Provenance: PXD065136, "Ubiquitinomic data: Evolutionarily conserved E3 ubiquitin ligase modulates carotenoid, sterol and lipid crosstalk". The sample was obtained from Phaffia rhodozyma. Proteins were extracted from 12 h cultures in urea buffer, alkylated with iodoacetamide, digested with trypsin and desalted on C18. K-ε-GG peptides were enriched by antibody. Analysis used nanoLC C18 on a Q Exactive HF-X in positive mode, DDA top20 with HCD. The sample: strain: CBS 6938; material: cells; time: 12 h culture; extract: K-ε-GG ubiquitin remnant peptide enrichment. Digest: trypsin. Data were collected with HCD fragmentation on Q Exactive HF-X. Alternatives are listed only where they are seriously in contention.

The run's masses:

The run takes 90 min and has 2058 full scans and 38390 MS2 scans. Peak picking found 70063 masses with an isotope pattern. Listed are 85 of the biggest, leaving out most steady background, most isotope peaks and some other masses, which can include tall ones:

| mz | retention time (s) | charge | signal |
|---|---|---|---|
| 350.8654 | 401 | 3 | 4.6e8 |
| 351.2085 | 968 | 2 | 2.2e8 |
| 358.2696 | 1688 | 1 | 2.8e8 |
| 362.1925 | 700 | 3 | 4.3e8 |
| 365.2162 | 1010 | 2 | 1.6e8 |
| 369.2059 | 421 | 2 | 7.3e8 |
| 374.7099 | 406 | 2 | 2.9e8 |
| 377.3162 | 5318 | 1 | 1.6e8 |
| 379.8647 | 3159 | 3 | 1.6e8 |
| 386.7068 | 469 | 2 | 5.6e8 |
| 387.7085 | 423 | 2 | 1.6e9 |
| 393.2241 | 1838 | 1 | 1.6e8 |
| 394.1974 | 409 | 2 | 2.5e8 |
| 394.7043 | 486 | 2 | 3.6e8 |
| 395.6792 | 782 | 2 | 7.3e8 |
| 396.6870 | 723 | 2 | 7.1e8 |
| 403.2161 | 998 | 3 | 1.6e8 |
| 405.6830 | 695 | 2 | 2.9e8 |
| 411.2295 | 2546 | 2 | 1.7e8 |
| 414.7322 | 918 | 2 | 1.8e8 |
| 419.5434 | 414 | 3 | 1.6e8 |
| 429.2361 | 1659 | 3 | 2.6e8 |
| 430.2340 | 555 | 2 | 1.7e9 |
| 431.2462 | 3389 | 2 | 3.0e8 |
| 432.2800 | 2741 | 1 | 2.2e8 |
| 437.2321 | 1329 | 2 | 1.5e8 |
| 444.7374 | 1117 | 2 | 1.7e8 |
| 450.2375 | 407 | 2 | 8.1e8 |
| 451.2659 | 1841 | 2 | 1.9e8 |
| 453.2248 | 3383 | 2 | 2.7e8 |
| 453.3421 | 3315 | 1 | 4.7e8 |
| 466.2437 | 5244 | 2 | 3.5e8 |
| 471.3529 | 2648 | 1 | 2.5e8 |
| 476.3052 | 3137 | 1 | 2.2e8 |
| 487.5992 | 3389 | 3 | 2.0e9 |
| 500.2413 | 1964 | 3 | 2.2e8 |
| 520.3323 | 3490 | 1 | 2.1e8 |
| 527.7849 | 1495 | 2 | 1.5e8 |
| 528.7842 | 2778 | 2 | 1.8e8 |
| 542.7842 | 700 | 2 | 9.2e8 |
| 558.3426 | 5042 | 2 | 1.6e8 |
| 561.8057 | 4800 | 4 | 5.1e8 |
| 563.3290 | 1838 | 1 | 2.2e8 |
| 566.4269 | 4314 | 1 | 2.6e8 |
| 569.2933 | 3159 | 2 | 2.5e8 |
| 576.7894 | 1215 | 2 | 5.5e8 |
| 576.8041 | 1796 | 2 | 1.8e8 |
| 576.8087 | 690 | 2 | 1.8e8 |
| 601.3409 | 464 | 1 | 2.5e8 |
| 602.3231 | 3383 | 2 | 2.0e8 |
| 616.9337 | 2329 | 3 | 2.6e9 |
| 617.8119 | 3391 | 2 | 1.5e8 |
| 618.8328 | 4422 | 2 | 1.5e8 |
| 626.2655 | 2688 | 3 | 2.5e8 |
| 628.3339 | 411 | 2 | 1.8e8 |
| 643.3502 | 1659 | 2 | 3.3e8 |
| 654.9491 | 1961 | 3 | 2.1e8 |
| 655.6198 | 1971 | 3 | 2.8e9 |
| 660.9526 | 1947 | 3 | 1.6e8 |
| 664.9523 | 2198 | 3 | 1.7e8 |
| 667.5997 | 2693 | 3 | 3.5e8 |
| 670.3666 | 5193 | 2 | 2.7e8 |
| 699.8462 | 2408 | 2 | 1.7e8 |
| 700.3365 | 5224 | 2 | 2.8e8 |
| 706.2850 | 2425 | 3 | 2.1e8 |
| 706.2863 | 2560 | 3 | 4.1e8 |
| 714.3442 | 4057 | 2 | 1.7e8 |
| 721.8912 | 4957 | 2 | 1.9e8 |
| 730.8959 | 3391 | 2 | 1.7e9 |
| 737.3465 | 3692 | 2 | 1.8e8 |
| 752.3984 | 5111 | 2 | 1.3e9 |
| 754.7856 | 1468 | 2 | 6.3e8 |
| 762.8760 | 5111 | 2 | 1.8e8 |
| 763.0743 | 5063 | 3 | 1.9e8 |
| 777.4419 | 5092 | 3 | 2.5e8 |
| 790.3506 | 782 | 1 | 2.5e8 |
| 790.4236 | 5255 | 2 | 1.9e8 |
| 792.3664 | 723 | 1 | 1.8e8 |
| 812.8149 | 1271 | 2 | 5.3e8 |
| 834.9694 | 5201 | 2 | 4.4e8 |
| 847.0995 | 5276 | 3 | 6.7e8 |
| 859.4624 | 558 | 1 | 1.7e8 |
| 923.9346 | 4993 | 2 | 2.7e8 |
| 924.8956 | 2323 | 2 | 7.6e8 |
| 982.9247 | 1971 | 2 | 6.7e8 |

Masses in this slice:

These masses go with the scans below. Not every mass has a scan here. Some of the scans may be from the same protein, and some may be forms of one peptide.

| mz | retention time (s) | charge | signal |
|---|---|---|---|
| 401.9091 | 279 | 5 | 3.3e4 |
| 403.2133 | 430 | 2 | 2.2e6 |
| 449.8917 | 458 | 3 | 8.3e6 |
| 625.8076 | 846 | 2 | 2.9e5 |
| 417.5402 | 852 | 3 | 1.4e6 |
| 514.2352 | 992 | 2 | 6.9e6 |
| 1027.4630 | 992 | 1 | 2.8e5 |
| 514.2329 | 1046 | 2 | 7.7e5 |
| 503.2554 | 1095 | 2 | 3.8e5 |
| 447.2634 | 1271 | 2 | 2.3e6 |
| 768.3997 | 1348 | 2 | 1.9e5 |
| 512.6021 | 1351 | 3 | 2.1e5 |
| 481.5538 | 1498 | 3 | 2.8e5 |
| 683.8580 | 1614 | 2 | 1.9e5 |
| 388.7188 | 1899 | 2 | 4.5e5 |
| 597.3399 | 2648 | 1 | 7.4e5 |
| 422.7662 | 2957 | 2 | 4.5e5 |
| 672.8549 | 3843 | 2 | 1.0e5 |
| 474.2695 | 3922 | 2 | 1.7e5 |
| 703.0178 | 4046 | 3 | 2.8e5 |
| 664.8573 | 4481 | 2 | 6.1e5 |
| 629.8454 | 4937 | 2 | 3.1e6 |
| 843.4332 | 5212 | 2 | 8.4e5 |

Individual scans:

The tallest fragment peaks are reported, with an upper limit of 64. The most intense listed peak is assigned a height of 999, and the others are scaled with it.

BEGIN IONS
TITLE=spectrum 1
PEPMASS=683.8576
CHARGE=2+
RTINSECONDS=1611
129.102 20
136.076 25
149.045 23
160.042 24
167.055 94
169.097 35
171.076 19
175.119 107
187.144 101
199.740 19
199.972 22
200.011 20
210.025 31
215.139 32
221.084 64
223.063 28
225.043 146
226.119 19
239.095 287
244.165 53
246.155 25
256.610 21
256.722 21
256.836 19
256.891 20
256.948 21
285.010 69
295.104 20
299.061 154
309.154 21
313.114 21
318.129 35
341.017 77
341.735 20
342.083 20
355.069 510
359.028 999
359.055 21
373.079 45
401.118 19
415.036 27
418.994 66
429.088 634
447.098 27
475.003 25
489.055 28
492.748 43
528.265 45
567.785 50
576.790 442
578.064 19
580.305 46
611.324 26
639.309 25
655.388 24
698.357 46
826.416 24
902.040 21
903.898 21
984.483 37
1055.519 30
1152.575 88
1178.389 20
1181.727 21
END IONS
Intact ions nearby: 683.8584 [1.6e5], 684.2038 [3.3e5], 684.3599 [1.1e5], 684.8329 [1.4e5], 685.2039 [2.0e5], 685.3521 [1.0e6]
Fragment ions:
ion	m/z
y(1)	175.119
a(2)	187.144
b(2)	215.139
internal-PAG	226.119
y(9)²⁺	492.748
y(10)²⁺	528.265
y(11)-H2O²⁺	567.785
y(11)²⁺	576.790
y(5)	611.324
y(6)	698.357
y(7)	826.416
y(9)	984.483
y(10)	1055.519
y(11)	1152.575
Possible sequences:
1. TLPAGTQSHALDR - very high

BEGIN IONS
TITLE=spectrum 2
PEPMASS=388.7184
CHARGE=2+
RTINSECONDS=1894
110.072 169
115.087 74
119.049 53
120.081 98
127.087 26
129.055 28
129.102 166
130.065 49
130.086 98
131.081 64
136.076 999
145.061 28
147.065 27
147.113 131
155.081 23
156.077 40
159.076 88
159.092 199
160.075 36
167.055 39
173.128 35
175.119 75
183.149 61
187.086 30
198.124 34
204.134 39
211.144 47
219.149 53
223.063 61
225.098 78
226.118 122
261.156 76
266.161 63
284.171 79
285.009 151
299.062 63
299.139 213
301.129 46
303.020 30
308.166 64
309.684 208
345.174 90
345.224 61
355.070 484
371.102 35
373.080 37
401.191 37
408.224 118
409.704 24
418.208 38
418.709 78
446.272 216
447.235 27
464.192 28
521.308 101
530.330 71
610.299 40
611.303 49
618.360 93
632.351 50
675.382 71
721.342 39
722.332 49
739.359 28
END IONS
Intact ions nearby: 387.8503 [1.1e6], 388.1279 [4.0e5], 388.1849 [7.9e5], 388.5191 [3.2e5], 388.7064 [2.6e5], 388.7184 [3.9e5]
Fragment ions:
ion	m/z
imm(F)	120.081
y(1)-H2O	129.102
y(1)-NH3	130.086
a(2)	131.081
y(1)	147.113
b(2)	159.076
y(2)	261.156
y(5)²⁺	309.684
y(3)	408.224
y(4)	521.308
y(5)	618.360
y(6)	675.382
Possible sequences:
1. TGPLFNK - very high

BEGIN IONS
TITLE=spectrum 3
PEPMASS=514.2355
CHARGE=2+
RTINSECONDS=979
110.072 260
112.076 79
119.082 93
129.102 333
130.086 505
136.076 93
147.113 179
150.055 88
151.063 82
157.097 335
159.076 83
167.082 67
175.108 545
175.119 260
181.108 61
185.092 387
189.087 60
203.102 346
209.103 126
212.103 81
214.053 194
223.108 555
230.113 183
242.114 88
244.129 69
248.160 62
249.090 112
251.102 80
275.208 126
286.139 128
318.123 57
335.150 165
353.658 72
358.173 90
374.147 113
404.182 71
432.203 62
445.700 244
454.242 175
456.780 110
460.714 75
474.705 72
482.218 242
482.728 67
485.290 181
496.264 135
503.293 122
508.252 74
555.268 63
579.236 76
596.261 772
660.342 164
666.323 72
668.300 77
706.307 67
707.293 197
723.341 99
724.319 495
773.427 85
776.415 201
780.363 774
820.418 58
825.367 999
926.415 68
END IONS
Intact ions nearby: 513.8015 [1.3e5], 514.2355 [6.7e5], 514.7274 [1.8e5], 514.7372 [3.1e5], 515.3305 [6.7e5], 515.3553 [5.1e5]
Fragment ions:
ion	m/z
a(2)	175.108
y(1)	175.119
b(2)-H2O	185.092
b(2)	203.102
internal-TQ-H2O	212.103
internal-TQ	230.113
b(3)-H2O	286.139
y(2)-NH3	318.123
y(2)	335.150
y(6)-H2O²⁺	404.182
y(3)	482.218
y(4)-NH3	579.236
y(4)	596.261
y(5)-NH3	707.293
y(5)	724.319
y(6)	825.367
y(7)	926.415
Possible sequences:
1. TTTQNFC(+57.02)R - very high

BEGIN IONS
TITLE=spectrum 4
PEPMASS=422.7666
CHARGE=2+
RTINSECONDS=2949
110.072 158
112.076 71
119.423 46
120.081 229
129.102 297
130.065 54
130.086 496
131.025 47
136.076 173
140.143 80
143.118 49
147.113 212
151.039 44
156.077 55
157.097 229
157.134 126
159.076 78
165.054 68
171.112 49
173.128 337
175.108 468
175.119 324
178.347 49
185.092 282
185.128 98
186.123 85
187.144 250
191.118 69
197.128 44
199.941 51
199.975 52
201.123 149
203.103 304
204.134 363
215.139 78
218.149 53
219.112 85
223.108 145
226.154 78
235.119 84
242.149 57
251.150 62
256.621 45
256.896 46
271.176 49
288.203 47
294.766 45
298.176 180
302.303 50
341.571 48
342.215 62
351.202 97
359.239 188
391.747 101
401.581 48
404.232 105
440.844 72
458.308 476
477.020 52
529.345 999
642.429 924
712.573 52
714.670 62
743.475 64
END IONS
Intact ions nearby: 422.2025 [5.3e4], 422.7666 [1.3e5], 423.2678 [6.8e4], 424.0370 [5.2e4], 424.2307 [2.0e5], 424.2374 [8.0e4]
Fragment ions:
ion	m/z
internal-AV-CO	143.118
internal-LA-CO	157.134
internal-AV	171.112
a(2)	175.108
y(1)	175.119
b(2)-H2O	185.092
internal-LA	185.128
internal-TL-CO	187.144
internal-TL-H2O	197.128
b(2)	203.103
internal-TL	215.139
internal-AVA	242.149
y(2)-NH3	271.176
y(2)	288.203
b(3)-H2O	298.176
y(3)-NH3	342.215
y(3)	359.239
y(4)	458.308
y(5)	529.345
y(6)	642.429
y(7)	743.475
Possible sequences:
1. TTLAVALR - very high

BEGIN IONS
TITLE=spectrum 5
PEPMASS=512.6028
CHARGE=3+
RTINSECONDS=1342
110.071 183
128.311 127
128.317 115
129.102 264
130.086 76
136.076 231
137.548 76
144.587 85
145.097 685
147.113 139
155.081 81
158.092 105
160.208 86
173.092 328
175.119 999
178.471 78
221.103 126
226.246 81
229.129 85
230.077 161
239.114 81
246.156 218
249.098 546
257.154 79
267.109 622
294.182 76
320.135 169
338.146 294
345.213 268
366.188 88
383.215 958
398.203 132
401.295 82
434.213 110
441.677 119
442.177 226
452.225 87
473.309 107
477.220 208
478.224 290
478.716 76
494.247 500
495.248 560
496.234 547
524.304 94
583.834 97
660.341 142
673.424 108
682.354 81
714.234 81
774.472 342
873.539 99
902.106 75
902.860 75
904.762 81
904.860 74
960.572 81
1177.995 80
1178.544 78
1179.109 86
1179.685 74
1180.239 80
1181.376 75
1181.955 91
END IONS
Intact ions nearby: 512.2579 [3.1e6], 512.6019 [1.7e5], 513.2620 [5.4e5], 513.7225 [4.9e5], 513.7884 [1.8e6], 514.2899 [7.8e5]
Fragment ions:
ion	m/z
y(1)-H2O	129.102
y(1)-NH3	130.086
a(2)	145.097
y(1)	147.113
b(2)-H2O	155.081
b(2)	173.092
y(3)	345.213
y(4)	473.309
y(10)²⁺	524.304
y(6)	673.424
y(13)²⁺	682.354
y(7)	774.472
y(8)	873.539
y(9)	960.572
Possible sequences:
1. TANDSSSVTSIKPTK - very high

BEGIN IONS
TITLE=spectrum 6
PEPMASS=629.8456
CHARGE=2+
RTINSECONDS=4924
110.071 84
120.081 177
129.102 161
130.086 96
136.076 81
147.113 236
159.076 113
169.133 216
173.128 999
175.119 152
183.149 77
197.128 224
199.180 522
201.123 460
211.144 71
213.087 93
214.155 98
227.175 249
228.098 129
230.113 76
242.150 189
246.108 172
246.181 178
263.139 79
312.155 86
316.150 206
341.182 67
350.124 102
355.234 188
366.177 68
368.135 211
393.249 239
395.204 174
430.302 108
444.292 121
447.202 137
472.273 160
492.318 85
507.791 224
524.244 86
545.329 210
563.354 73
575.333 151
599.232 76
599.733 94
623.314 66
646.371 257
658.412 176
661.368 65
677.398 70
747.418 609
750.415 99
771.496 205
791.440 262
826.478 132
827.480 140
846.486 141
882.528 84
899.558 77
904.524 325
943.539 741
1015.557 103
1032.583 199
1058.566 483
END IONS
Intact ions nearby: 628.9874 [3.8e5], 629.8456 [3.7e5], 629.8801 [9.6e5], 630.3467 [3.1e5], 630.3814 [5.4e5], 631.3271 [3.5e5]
Fragment ions:
ion	m/z
a(2)	173.128
y(1)	175.119
b(2)	201.123
internal-VDP	312.155
b(3)	316.150
y(4)	444.292
y(9)²⁺	472.273
y(5)	575.333
y(6)	646.371
y(7)	747.418
y(8)	846.486
y(9)	943.539
y(10)	1058.566
Possible sequences:
1. TVDPVTAMGVLR - very high
Probable co-eluting peptide: LLQINNAVFVK/2 at m/z 629.88, with y(1) 147.113, b(2) 227.175, y(2) 246.181, b(3) 355.234, y(3) 393.249, y(4) 492.318, y(5) 563.354, y(6) 677.398, y(7) 791.440, y(8) 904.524, y(9) 1032.583

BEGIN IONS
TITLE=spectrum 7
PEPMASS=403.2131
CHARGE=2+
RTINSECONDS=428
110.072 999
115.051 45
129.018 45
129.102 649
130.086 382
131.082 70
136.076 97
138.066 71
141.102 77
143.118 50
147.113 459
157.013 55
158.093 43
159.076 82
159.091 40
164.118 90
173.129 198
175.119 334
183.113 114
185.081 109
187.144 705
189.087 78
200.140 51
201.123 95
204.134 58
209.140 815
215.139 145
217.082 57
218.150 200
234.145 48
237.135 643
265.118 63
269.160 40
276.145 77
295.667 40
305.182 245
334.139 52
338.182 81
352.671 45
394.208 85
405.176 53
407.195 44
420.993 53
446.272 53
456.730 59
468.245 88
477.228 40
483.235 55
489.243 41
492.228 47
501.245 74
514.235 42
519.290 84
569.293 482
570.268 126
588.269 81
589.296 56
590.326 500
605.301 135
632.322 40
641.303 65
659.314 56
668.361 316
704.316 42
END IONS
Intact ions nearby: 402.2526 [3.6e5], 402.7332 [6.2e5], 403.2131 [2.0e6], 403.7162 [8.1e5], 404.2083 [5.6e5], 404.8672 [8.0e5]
Fragment ions:
ion	m/z
imm(H)	110.072
y(1)-H2O	129.102
y(1)-NH3	130.086
internal-SA-CO	131.082
imm(Y)	136.076
y(1)	147.113
internal-SA	159.076
y(2)-H2O	200.140
y(2)-NH3	201.123
a(2)	209.140
y(2)	218.150
b(2)	237.135
internal-TY	265.118
y(5)-H2O²⁺	276.145
y(3)	305.182
b(3)	338.182
precursor-H2O²⁺	394.208
y(4)	468.245
b(4)-H2O	483.235
b(4)	501.245
y(5)	569.293
b(5)-H2O	570.268
b(6)-H2O	641.303
b(6)	659.314
y(6)	668.361
Possible sequences:
1. HVTYSAK - very high

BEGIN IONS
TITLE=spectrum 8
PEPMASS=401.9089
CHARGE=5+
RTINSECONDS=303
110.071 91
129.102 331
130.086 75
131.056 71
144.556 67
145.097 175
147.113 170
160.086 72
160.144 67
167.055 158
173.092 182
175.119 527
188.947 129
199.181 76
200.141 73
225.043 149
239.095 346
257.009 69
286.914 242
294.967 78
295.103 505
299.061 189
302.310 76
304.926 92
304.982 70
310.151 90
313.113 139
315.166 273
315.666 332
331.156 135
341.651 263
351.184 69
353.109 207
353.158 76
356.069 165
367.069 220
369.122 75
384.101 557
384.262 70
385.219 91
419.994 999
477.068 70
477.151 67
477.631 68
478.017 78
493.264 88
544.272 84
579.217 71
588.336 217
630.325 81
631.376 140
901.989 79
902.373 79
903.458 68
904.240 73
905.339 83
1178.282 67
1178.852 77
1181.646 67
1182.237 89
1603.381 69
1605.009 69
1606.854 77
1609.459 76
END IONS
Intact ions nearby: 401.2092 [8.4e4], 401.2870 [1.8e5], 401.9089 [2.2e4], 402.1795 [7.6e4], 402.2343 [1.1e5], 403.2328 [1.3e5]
Fragment ions: no ion series assigned
Possible sequences: not identified

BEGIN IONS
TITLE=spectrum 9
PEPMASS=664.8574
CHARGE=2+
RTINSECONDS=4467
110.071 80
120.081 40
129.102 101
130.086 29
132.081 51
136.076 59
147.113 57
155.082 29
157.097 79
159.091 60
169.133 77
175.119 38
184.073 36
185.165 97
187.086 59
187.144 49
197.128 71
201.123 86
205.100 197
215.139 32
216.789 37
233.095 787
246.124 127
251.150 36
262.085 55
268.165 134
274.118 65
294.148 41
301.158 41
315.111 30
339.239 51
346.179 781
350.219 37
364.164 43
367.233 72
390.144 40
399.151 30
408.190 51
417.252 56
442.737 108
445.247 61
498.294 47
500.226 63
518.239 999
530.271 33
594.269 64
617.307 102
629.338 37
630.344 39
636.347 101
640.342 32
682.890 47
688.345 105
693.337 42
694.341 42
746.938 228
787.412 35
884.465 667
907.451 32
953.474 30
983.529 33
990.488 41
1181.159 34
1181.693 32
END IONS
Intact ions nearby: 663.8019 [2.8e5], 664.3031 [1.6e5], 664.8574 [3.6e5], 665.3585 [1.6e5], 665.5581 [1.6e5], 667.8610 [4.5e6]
Fragment ions:
ion	m/z
y(1)-H2O	129.102
y(1)-NH3	130.086
y(1)	147.113
internal-PG	155.082
internal-VP-CO	169.133
internal-VP	197.128
a(2)	205.100
b(2)	233.095
internal-PVA	268.165
internal-PGC(+57.02)	315.111
b(3)	346.179
y(3)	364.164
internal-VPVA	367.233
a(4)	417.252
y(9)²⁺	442.737
b(4)	445.247
y(5)	518.239
y(6)	617.307
y(7)	688.345
y(8)	787.412
y(9)	884.465
y(10)	983.529
Possible sequences:
1. TMLVPVAVPGC(+57.02)GK - very high

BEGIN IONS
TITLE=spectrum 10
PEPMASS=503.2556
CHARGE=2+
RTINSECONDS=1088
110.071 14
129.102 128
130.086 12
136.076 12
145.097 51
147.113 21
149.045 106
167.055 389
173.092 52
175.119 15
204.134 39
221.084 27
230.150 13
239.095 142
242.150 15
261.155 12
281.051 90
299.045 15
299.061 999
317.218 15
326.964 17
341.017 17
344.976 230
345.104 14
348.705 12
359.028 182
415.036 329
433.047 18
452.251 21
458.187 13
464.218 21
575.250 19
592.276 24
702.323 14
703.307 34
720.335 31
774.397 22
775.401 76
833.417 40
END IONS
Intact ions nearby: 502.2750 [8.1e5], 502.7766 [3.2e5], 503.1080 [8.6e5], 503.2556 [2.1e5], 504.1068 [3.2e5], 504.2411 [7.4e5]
Fragment ions:
ion	m/z
y(1)-H2O	129.102
y(1)-NH3	130.086
a(2)	145.097
y(1)	147.113
b(2)	173.092
y(4)	464.218
y(5)-NH3	575.250
y(5)	592.276
y(6)-H2O	702.323
y(6)-NH3	703.307
y(6)	720.335
y(7)	833.417
Possible sequences:
1. TAIQQGMEK - high

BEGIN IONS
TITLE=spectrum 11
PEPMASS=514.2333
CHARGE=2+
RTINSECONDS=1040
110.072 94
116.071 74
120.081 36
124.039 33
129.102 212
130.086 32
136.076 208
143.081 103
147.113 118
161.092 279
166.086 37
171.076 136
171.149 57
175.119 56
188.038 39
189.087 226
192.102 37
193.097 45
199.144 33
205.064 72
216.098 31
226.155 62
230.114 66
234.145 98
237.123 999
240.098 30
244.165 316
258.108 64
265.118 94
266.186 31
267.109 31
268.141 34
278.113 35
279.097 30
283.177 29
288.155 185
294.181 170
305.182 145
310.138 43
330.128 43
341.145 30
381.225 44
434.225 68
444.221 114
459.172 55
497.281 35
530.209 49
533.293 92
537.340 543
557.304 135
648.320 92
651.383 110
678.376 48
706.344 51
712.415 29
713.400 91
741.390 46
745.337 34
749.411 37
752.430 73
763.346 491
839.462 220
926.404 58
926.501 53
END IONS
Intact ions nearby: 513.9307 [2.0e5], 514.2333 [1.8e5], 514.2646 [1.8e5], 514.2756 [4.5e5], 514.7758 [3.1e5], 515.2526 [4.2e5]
Fragment ions:
ion	m/z
y(1)-H2O	129.102
y(1)-NH3	130.086
imm(Y)	136.076
y(1)	147.113
y(2)	234.145
a(2)	237.123
b(2)	265.118
y(3)-NH3	288.155
y(3)	305.182
internal-DDV	330.128
y(4)	434.225
internal-DDVE	459.172
y(5)	533.293
y(6)	648.320
y(7)-H2O	745.337
y(7)	763.346
y(8)	926.404
Possible sequences:
1. TYDDVEASK - very high
Probable co-eluting peptide: TSSTNPPVPK/2 at m/z 514.28, with b(2) 189.087, y(2) 244.165, y(5) 537.340, y(6) 651.383, y(7) 752.430, y(8) 839.462

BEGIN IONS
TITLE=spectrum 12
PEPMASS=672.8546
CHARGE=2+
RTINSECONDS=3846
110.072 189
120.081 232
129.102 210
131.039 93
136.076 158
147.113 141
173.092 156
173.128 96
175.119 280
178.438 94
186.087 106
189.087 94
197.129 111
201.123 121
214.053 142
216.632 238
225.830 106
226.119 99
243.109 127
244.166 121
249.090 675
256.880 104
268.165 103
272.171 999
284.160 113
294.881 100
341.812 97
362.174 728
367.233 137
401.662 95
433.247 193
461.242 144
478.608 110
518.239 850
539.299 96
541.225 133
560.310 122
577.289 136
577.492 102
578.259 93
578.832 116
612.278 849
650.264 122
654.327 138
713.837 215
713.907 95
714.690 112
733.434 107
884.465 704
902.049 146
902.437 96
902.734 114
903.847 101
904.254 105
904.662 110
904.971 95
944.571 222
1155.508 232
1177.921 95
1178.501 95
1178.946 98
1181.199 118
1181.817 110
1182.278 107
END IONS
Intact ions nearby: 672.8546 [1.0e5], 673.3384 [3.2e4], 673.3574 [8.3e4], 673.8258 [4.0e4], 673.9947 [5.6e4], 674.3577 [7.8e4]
Against scan 9, the neutral mass is about 15.99 Da heavier. Recurring here: scan 9's y(1), y(5) and y(9). Moved by the same mass: that scan's b(2) to 249.090, b(3) to 362.174, b(4) to 461.242.
Fragment ions:
ion	m/z
y(1)-H2O	129.102
y(1)	147.113
b(2)	249.090
internal-PVA	268.165
b(3)	362.174
internal-VPVA	367.233
a(4)	433.247
b(4)	461.242
y(5)	518.239
y(9)	884.465
Possible sequences:
1. TM(+15.99)LVPVAVPGC(+57.02)GK - high

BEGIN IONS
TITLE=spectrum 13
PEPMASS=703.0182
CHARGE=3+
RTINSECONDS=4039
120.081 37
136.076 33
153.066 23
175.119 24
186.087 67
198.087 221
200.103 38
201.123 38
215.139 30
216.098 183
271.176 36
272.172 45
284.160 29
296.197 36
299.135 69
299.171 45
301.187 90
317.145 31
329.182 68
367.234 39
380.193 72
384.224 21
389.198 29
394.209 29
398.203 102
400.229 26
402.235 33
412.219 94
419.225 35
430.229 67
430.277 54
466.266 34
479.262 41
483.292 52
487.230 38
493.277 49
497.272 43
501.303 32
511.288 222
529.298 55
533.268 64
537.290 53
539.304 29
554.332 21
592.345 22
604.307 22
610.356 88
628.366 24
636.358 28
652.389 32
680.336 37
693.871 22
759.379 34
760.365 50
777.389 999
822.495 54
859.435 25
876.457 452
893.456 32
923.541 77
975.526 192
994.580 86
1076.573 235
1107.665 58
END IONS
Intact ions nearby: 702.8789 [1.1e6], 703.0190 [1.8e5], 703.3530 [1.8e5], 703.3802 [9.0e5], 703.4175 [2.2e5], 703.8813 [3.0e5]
Fragment ions:
ion	m/z
imm(F)	120.081
imm(Y)	136.076
y(1)	175.119
b(2)	186.087
y(2)	272.172
y(3)	400.229
y(4)	537.290
y(5)	636.358
y(7)	893.456
Possible sequences:
1. ANFSK(+114.04)EFYLEQVHQPR - moderate

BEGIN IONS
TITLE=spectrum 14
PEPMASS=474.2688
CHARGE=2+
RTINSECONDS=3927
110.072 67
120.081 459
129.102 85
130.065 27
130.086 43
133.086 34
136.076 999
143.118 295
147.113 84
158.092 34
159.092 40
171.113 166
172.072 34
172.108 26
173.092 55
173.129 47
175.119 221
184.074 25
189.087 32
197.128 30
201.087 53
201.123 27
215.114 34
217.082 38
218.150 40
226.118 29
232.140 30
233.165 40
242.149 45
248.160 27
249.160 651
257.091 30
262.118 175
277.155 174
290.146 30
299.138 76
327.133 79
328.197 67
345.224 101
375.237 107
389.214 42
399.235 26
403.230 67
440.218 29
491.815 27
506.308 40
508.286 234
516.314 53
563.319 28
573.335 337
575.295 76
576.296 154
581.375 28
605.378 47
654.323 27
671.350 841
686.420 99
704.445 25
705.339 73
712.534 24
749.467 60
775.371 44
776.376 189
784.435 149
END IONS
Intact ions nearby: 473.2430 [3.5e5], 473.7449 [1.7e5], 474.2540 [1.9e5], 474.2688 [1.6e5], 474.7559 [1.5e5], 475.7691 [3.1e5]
Fragment ions:
ion	m/z
imm(F)	120.081
y(1)-H2O	129.102
y(1)-NH3	130.086
y(1)	147.113
y(2)-NH3	201.123
y(2)	218.150
b(3)	262.118
y(4)-H2O	328.197
y(5)	403.230
y(6)	516.314
y(7)	573.335
y(8)	686.420
Possible sequences:
1. GGFLGLGGAAK - very high
Probable co-eluting peptide: YLYYLGR/2 at m/z 474.25, with y(1) 175.119, y(2) 232.140, b(2) 277.155, y(3) 345.224, b(3) 440.218, y(4) 508.286, y(5) 671.350, y(6) 784.435

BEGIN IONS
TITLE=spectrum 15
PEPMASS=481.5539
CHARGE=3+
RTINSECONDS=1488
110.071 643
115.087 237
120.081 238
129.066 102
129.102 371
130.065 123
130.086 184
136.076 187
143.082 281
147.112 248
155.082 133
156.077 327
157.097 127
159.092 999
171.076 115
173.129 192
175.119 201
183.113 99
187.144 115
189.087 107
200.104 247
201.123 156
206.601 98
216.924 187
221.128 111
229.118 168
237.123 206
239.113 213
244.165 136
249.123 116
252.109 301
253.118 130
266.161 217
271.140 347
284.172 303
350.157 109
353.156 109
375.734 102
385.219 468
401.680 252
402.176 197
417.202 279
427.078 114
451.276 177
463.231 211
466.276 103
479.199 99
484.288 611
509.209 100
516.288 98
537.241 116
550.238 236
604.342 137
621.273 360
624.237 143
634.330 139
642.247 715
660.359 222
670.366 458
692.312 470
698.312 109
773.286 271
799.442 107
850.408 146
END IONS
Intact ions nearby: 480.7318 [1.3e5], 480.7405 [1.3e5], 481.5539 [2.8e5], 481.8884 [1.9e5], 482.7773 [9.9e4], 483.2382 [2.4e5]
Fragment ions:
ion	m/z
imm(H)	110.071
y(1)-H2O	129.102
y(1)-NH3	130.086
y(1)	147.112
imm(W)	159.092
b(2)	252.109
y(2)-H2O	266.161
y(2)	284.172
b(3)	353.156
y(3)	385.219
y(4)-H2O	466.276
y(4)	484.288
b(5)-H2O	509.209
y(9)-NH3²⁺	537.241
b(6)-H2O	624.237
b(6)	642.247
y(5)	670.366
b(7)	773.286
Possible sequences:
1. HNTSSDMWVTHK - very high

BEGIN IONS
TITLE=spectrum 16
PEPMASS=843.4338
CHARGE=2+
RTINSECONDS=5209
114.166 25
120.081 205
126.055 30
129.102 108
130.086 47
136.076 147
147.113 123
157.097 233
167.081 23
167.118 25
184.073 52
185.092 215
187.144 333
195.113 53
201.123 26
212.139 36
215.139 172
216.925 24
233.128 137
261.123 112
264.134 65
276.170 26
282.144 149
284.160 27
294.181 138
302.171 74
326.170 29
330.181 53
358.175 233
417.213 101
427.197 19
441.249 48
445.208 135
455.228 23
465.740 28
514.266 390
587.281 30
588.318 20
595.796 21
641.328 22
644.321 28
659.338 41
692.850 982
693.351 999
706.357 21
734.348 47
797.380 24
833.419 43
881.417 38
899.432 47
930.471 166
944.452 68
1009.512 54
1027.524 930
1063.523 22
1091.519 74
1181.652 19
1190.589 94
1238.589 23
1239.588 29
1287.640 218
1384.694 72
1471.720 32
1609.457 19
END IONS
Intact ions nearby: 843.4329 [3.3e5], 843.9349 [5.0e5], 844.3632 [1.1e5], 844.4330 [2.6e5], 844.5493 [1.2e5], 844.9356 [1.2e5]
Fragment ions:
ion	m/z
imm(F)	120.081
y(1)-H2O	129.102
y(1)-NH3	130.086
imm(Y)	136.076
y(1)	147.113
internal-SP-CO	157.097
internal-SP-H2O	167.081
internal-PP-CO	167.118
internal-SP	185.092
a(2)	187.144
internal-PP	195.113
internal-IS	201.123
b(2)	215.139
internal-PY-CO	233.128
internal-PY	261.123
internal-SPP-H2O	264.134
y(2)-H2O	276.170
internal-SPP	282.144
b(3)-H2O	284.160
y(2)	294.181
b(3)	302.171
internal-PPY	358.175
y(7)²⁺	417.213
y(3)	441.249
internal-SPPY	445.208
internal-PPYP	455.228
y(8)²⁺	465.740
y(9)²⁺	514.266
y(10)-NH3²⁺	587.281
y(4)	588.318
y(10)²⁺	595.796
b(6)-H2O	641.328
y(11)²⁺	644.321
b(6)	659.338
y(12)²⁺	692.850
y(12)²⁺ M+1	693.351
y(7)	833.419
y(8)	930.471
y(9)-H2O	1009.512
y(9)	1027.524
y(10)	1190.589
y(11)	1287.640
y(12)	1384.694
y(13)	1471.720
Possible sequences:
1. TISPPYPPGSTFFFK - very high

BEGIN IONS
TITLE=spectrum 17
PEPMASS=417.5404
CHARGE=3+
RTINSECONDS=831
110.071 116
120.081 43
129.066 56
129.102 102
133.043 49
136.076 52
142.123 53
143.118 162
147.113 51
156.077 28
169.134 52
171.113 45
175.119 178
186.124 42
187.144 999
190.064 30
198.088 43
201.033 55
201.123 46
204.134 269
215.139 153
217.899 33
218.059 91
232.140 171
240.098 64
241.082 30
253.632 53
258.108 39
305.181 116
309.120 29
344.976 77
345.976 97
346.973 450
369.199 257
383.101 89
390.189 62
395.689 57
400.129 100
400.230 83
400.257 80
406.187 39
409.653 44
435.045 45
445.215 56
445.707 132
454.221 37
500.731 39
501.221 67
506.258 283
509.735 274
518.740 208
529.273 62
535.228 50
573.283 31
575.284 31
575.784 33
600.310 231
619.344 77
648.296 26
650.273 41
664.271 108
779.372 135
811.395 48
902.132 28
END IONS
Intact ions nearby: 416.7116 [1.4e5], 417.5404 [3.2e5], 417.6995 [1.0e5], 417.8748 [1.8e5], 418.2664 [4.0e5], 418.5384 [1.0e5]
Fragment ions:
ion	m/z
imm(H)	110.071
imm(C(cam))	133.043
y(1)	175.119
a(2)	187.144
b(2)	215.139
y(2)	232.140
internal-EQ-H2O	240.098
y(4)²⁺	253.632
internal-EQ	258.108
y(3)	369.199
y(6)²⁺	390.189
y(7)-NH3²⁺	445.707
y(7)²⁺	454.221
y(4)	506.258
y(8)-H2O²⁺	509.735
y(8)²⁺	518.740
y(9)²⁺	575.284
y(9)²⁺ M+1	575.784
y(5)	619.344
y(6)	779.372
Possible sequences:
1. TIEQC(+57.02)IHHGR - very high

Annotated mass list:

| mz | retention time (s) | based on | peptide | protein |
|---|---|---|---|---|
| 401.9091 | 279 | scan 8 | unknown | - |
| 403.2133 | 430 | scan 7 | HVTYSAK | Fatty acid-2 hydroxylase (A0A0F7SLC0) |
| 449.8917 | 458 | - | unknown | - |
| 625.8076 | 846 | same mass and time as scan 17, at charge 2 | TIEQC(+57.02)IHHGR | Heterokaryon incompatibility Het-C (A0A0F7SJQ8) |
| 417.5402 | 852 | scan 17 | TIEQC(+57.02)IHHGR | Heterokaryon incompatibility Het-C (A0A0F7SJQ8) |
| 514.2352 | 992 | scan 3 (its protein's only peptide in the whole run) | TTTQNFC(+57.02)R | RNA polymerase II transcription factor B subunit 2 (A0A0F7SUA4) (rests on one peptide) |
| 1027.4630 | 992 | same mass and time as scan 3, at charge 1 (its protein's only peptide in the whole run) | TTTQNFC(+57.02)R | RNA polymerase II transcription factor B subunit 2 (A0A0F7SUA4) (rests on one peptide) |
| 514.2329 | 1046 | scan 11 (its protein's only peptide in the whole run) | TYDDVEASK | Putative u4/u6 small nuclear ribonucleoprotein (A0A0F7SNE9) (rests on one peptide) |
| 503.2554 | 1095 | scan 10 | TAIQQGMEK | tRNA ligase, phosphodiesterase, fungi (A0A0F7SFJ2) |
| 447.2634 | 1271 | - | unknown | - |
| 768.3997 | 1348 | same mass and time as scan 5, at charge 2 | TANDSSSVTSIKPTK | tRNA ligase, phosphodiesterase, fungi (A0A0F7SFJ2) |
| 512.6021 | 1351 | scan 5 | TANDSSSVTSIKPTK | tRNA ligase, phosphodiesterase, fungi (A0A0F7SFJ2) |
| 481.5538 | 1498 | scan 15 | HNTSSDMWVTHK | Fatty acid-2 hydroxylase (A0A0F7SLC0) |
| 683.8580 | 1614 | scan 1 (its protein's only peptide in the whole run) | TLPAGTQSHALDR | Polynucleotide kinase 3' phosphatase (A0A0F7SQ51) (rests on one peptide) |
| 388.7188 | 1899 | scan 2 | TGPLFNK | tRNA ligase, phosphodiesterase, fungi (A0A0F7SFJ2) |
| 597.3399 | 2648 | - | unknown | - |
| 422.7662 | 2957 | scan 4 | TTLAVALR | tRNA ligase, phosphodiesterase, fungi (A0A0F7SFJ2) |
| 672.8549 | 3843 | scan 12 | TM(+15.99)LVPVAVPGC(+57.02)GK | tRNA ligase, phosphodiesterase, fungi (A0A0F7SFJ2) |
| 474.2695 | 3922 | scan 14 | GGFLGLGGAAK | Heterokaryon incompatibility Het-C (A0A0F7SJQ8) |
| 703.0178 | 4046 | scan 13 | ANFSK(+114.04)EFYLEQVHQPR (uncertain) | Fatty acid-2 hydroxylase (A0A0F7SLC0), if the peptide is right |
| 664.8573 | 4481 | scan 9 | TMLVPVAVPGC(+57.02)GK | tRNA ligase, phosphodiesterase, fungi (A0A0F7SFJ2) |
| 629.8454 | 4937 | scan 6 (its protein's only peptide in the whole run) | TVDPVTAMGVLR | hydroxyacylglutathione hydrolase (A0A0F7SFH2) (rests on one peptide) |
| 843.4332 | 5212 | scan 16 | TISPPYPPGSTFFFK | tRNA ligase, phosphodiesterase, fungi (A0A0F7SFJ2) |

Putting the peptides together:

- Scans 2, 4, 5, 9, 10, 12 and 16: 6 peptides of tRNA ligase, phosphodiesterase, fungi (A0A0F7SFJ2, Phaffia rhodozyma). These scans cover residues 324-332, 357-371, 402-416, 534-554 and 572-578 of its 952 residues.
- Scans 7 and 15: 2 peptides of Fatty acid-2 hydroxylase (A0A0F7SLC0, Phaffia rhodozyma). These scans cover residues 20-31 and 150-156 of its 444 residues. Scan 13 may belong here too.
- Scans 14 and 17: 2 peptides of Heterokaryon incompatibility Het-C (A0A0F7SJQ8, Phaffia rhodozyma). These scans cover residues 60-70 and 197-206 of its 742 residues.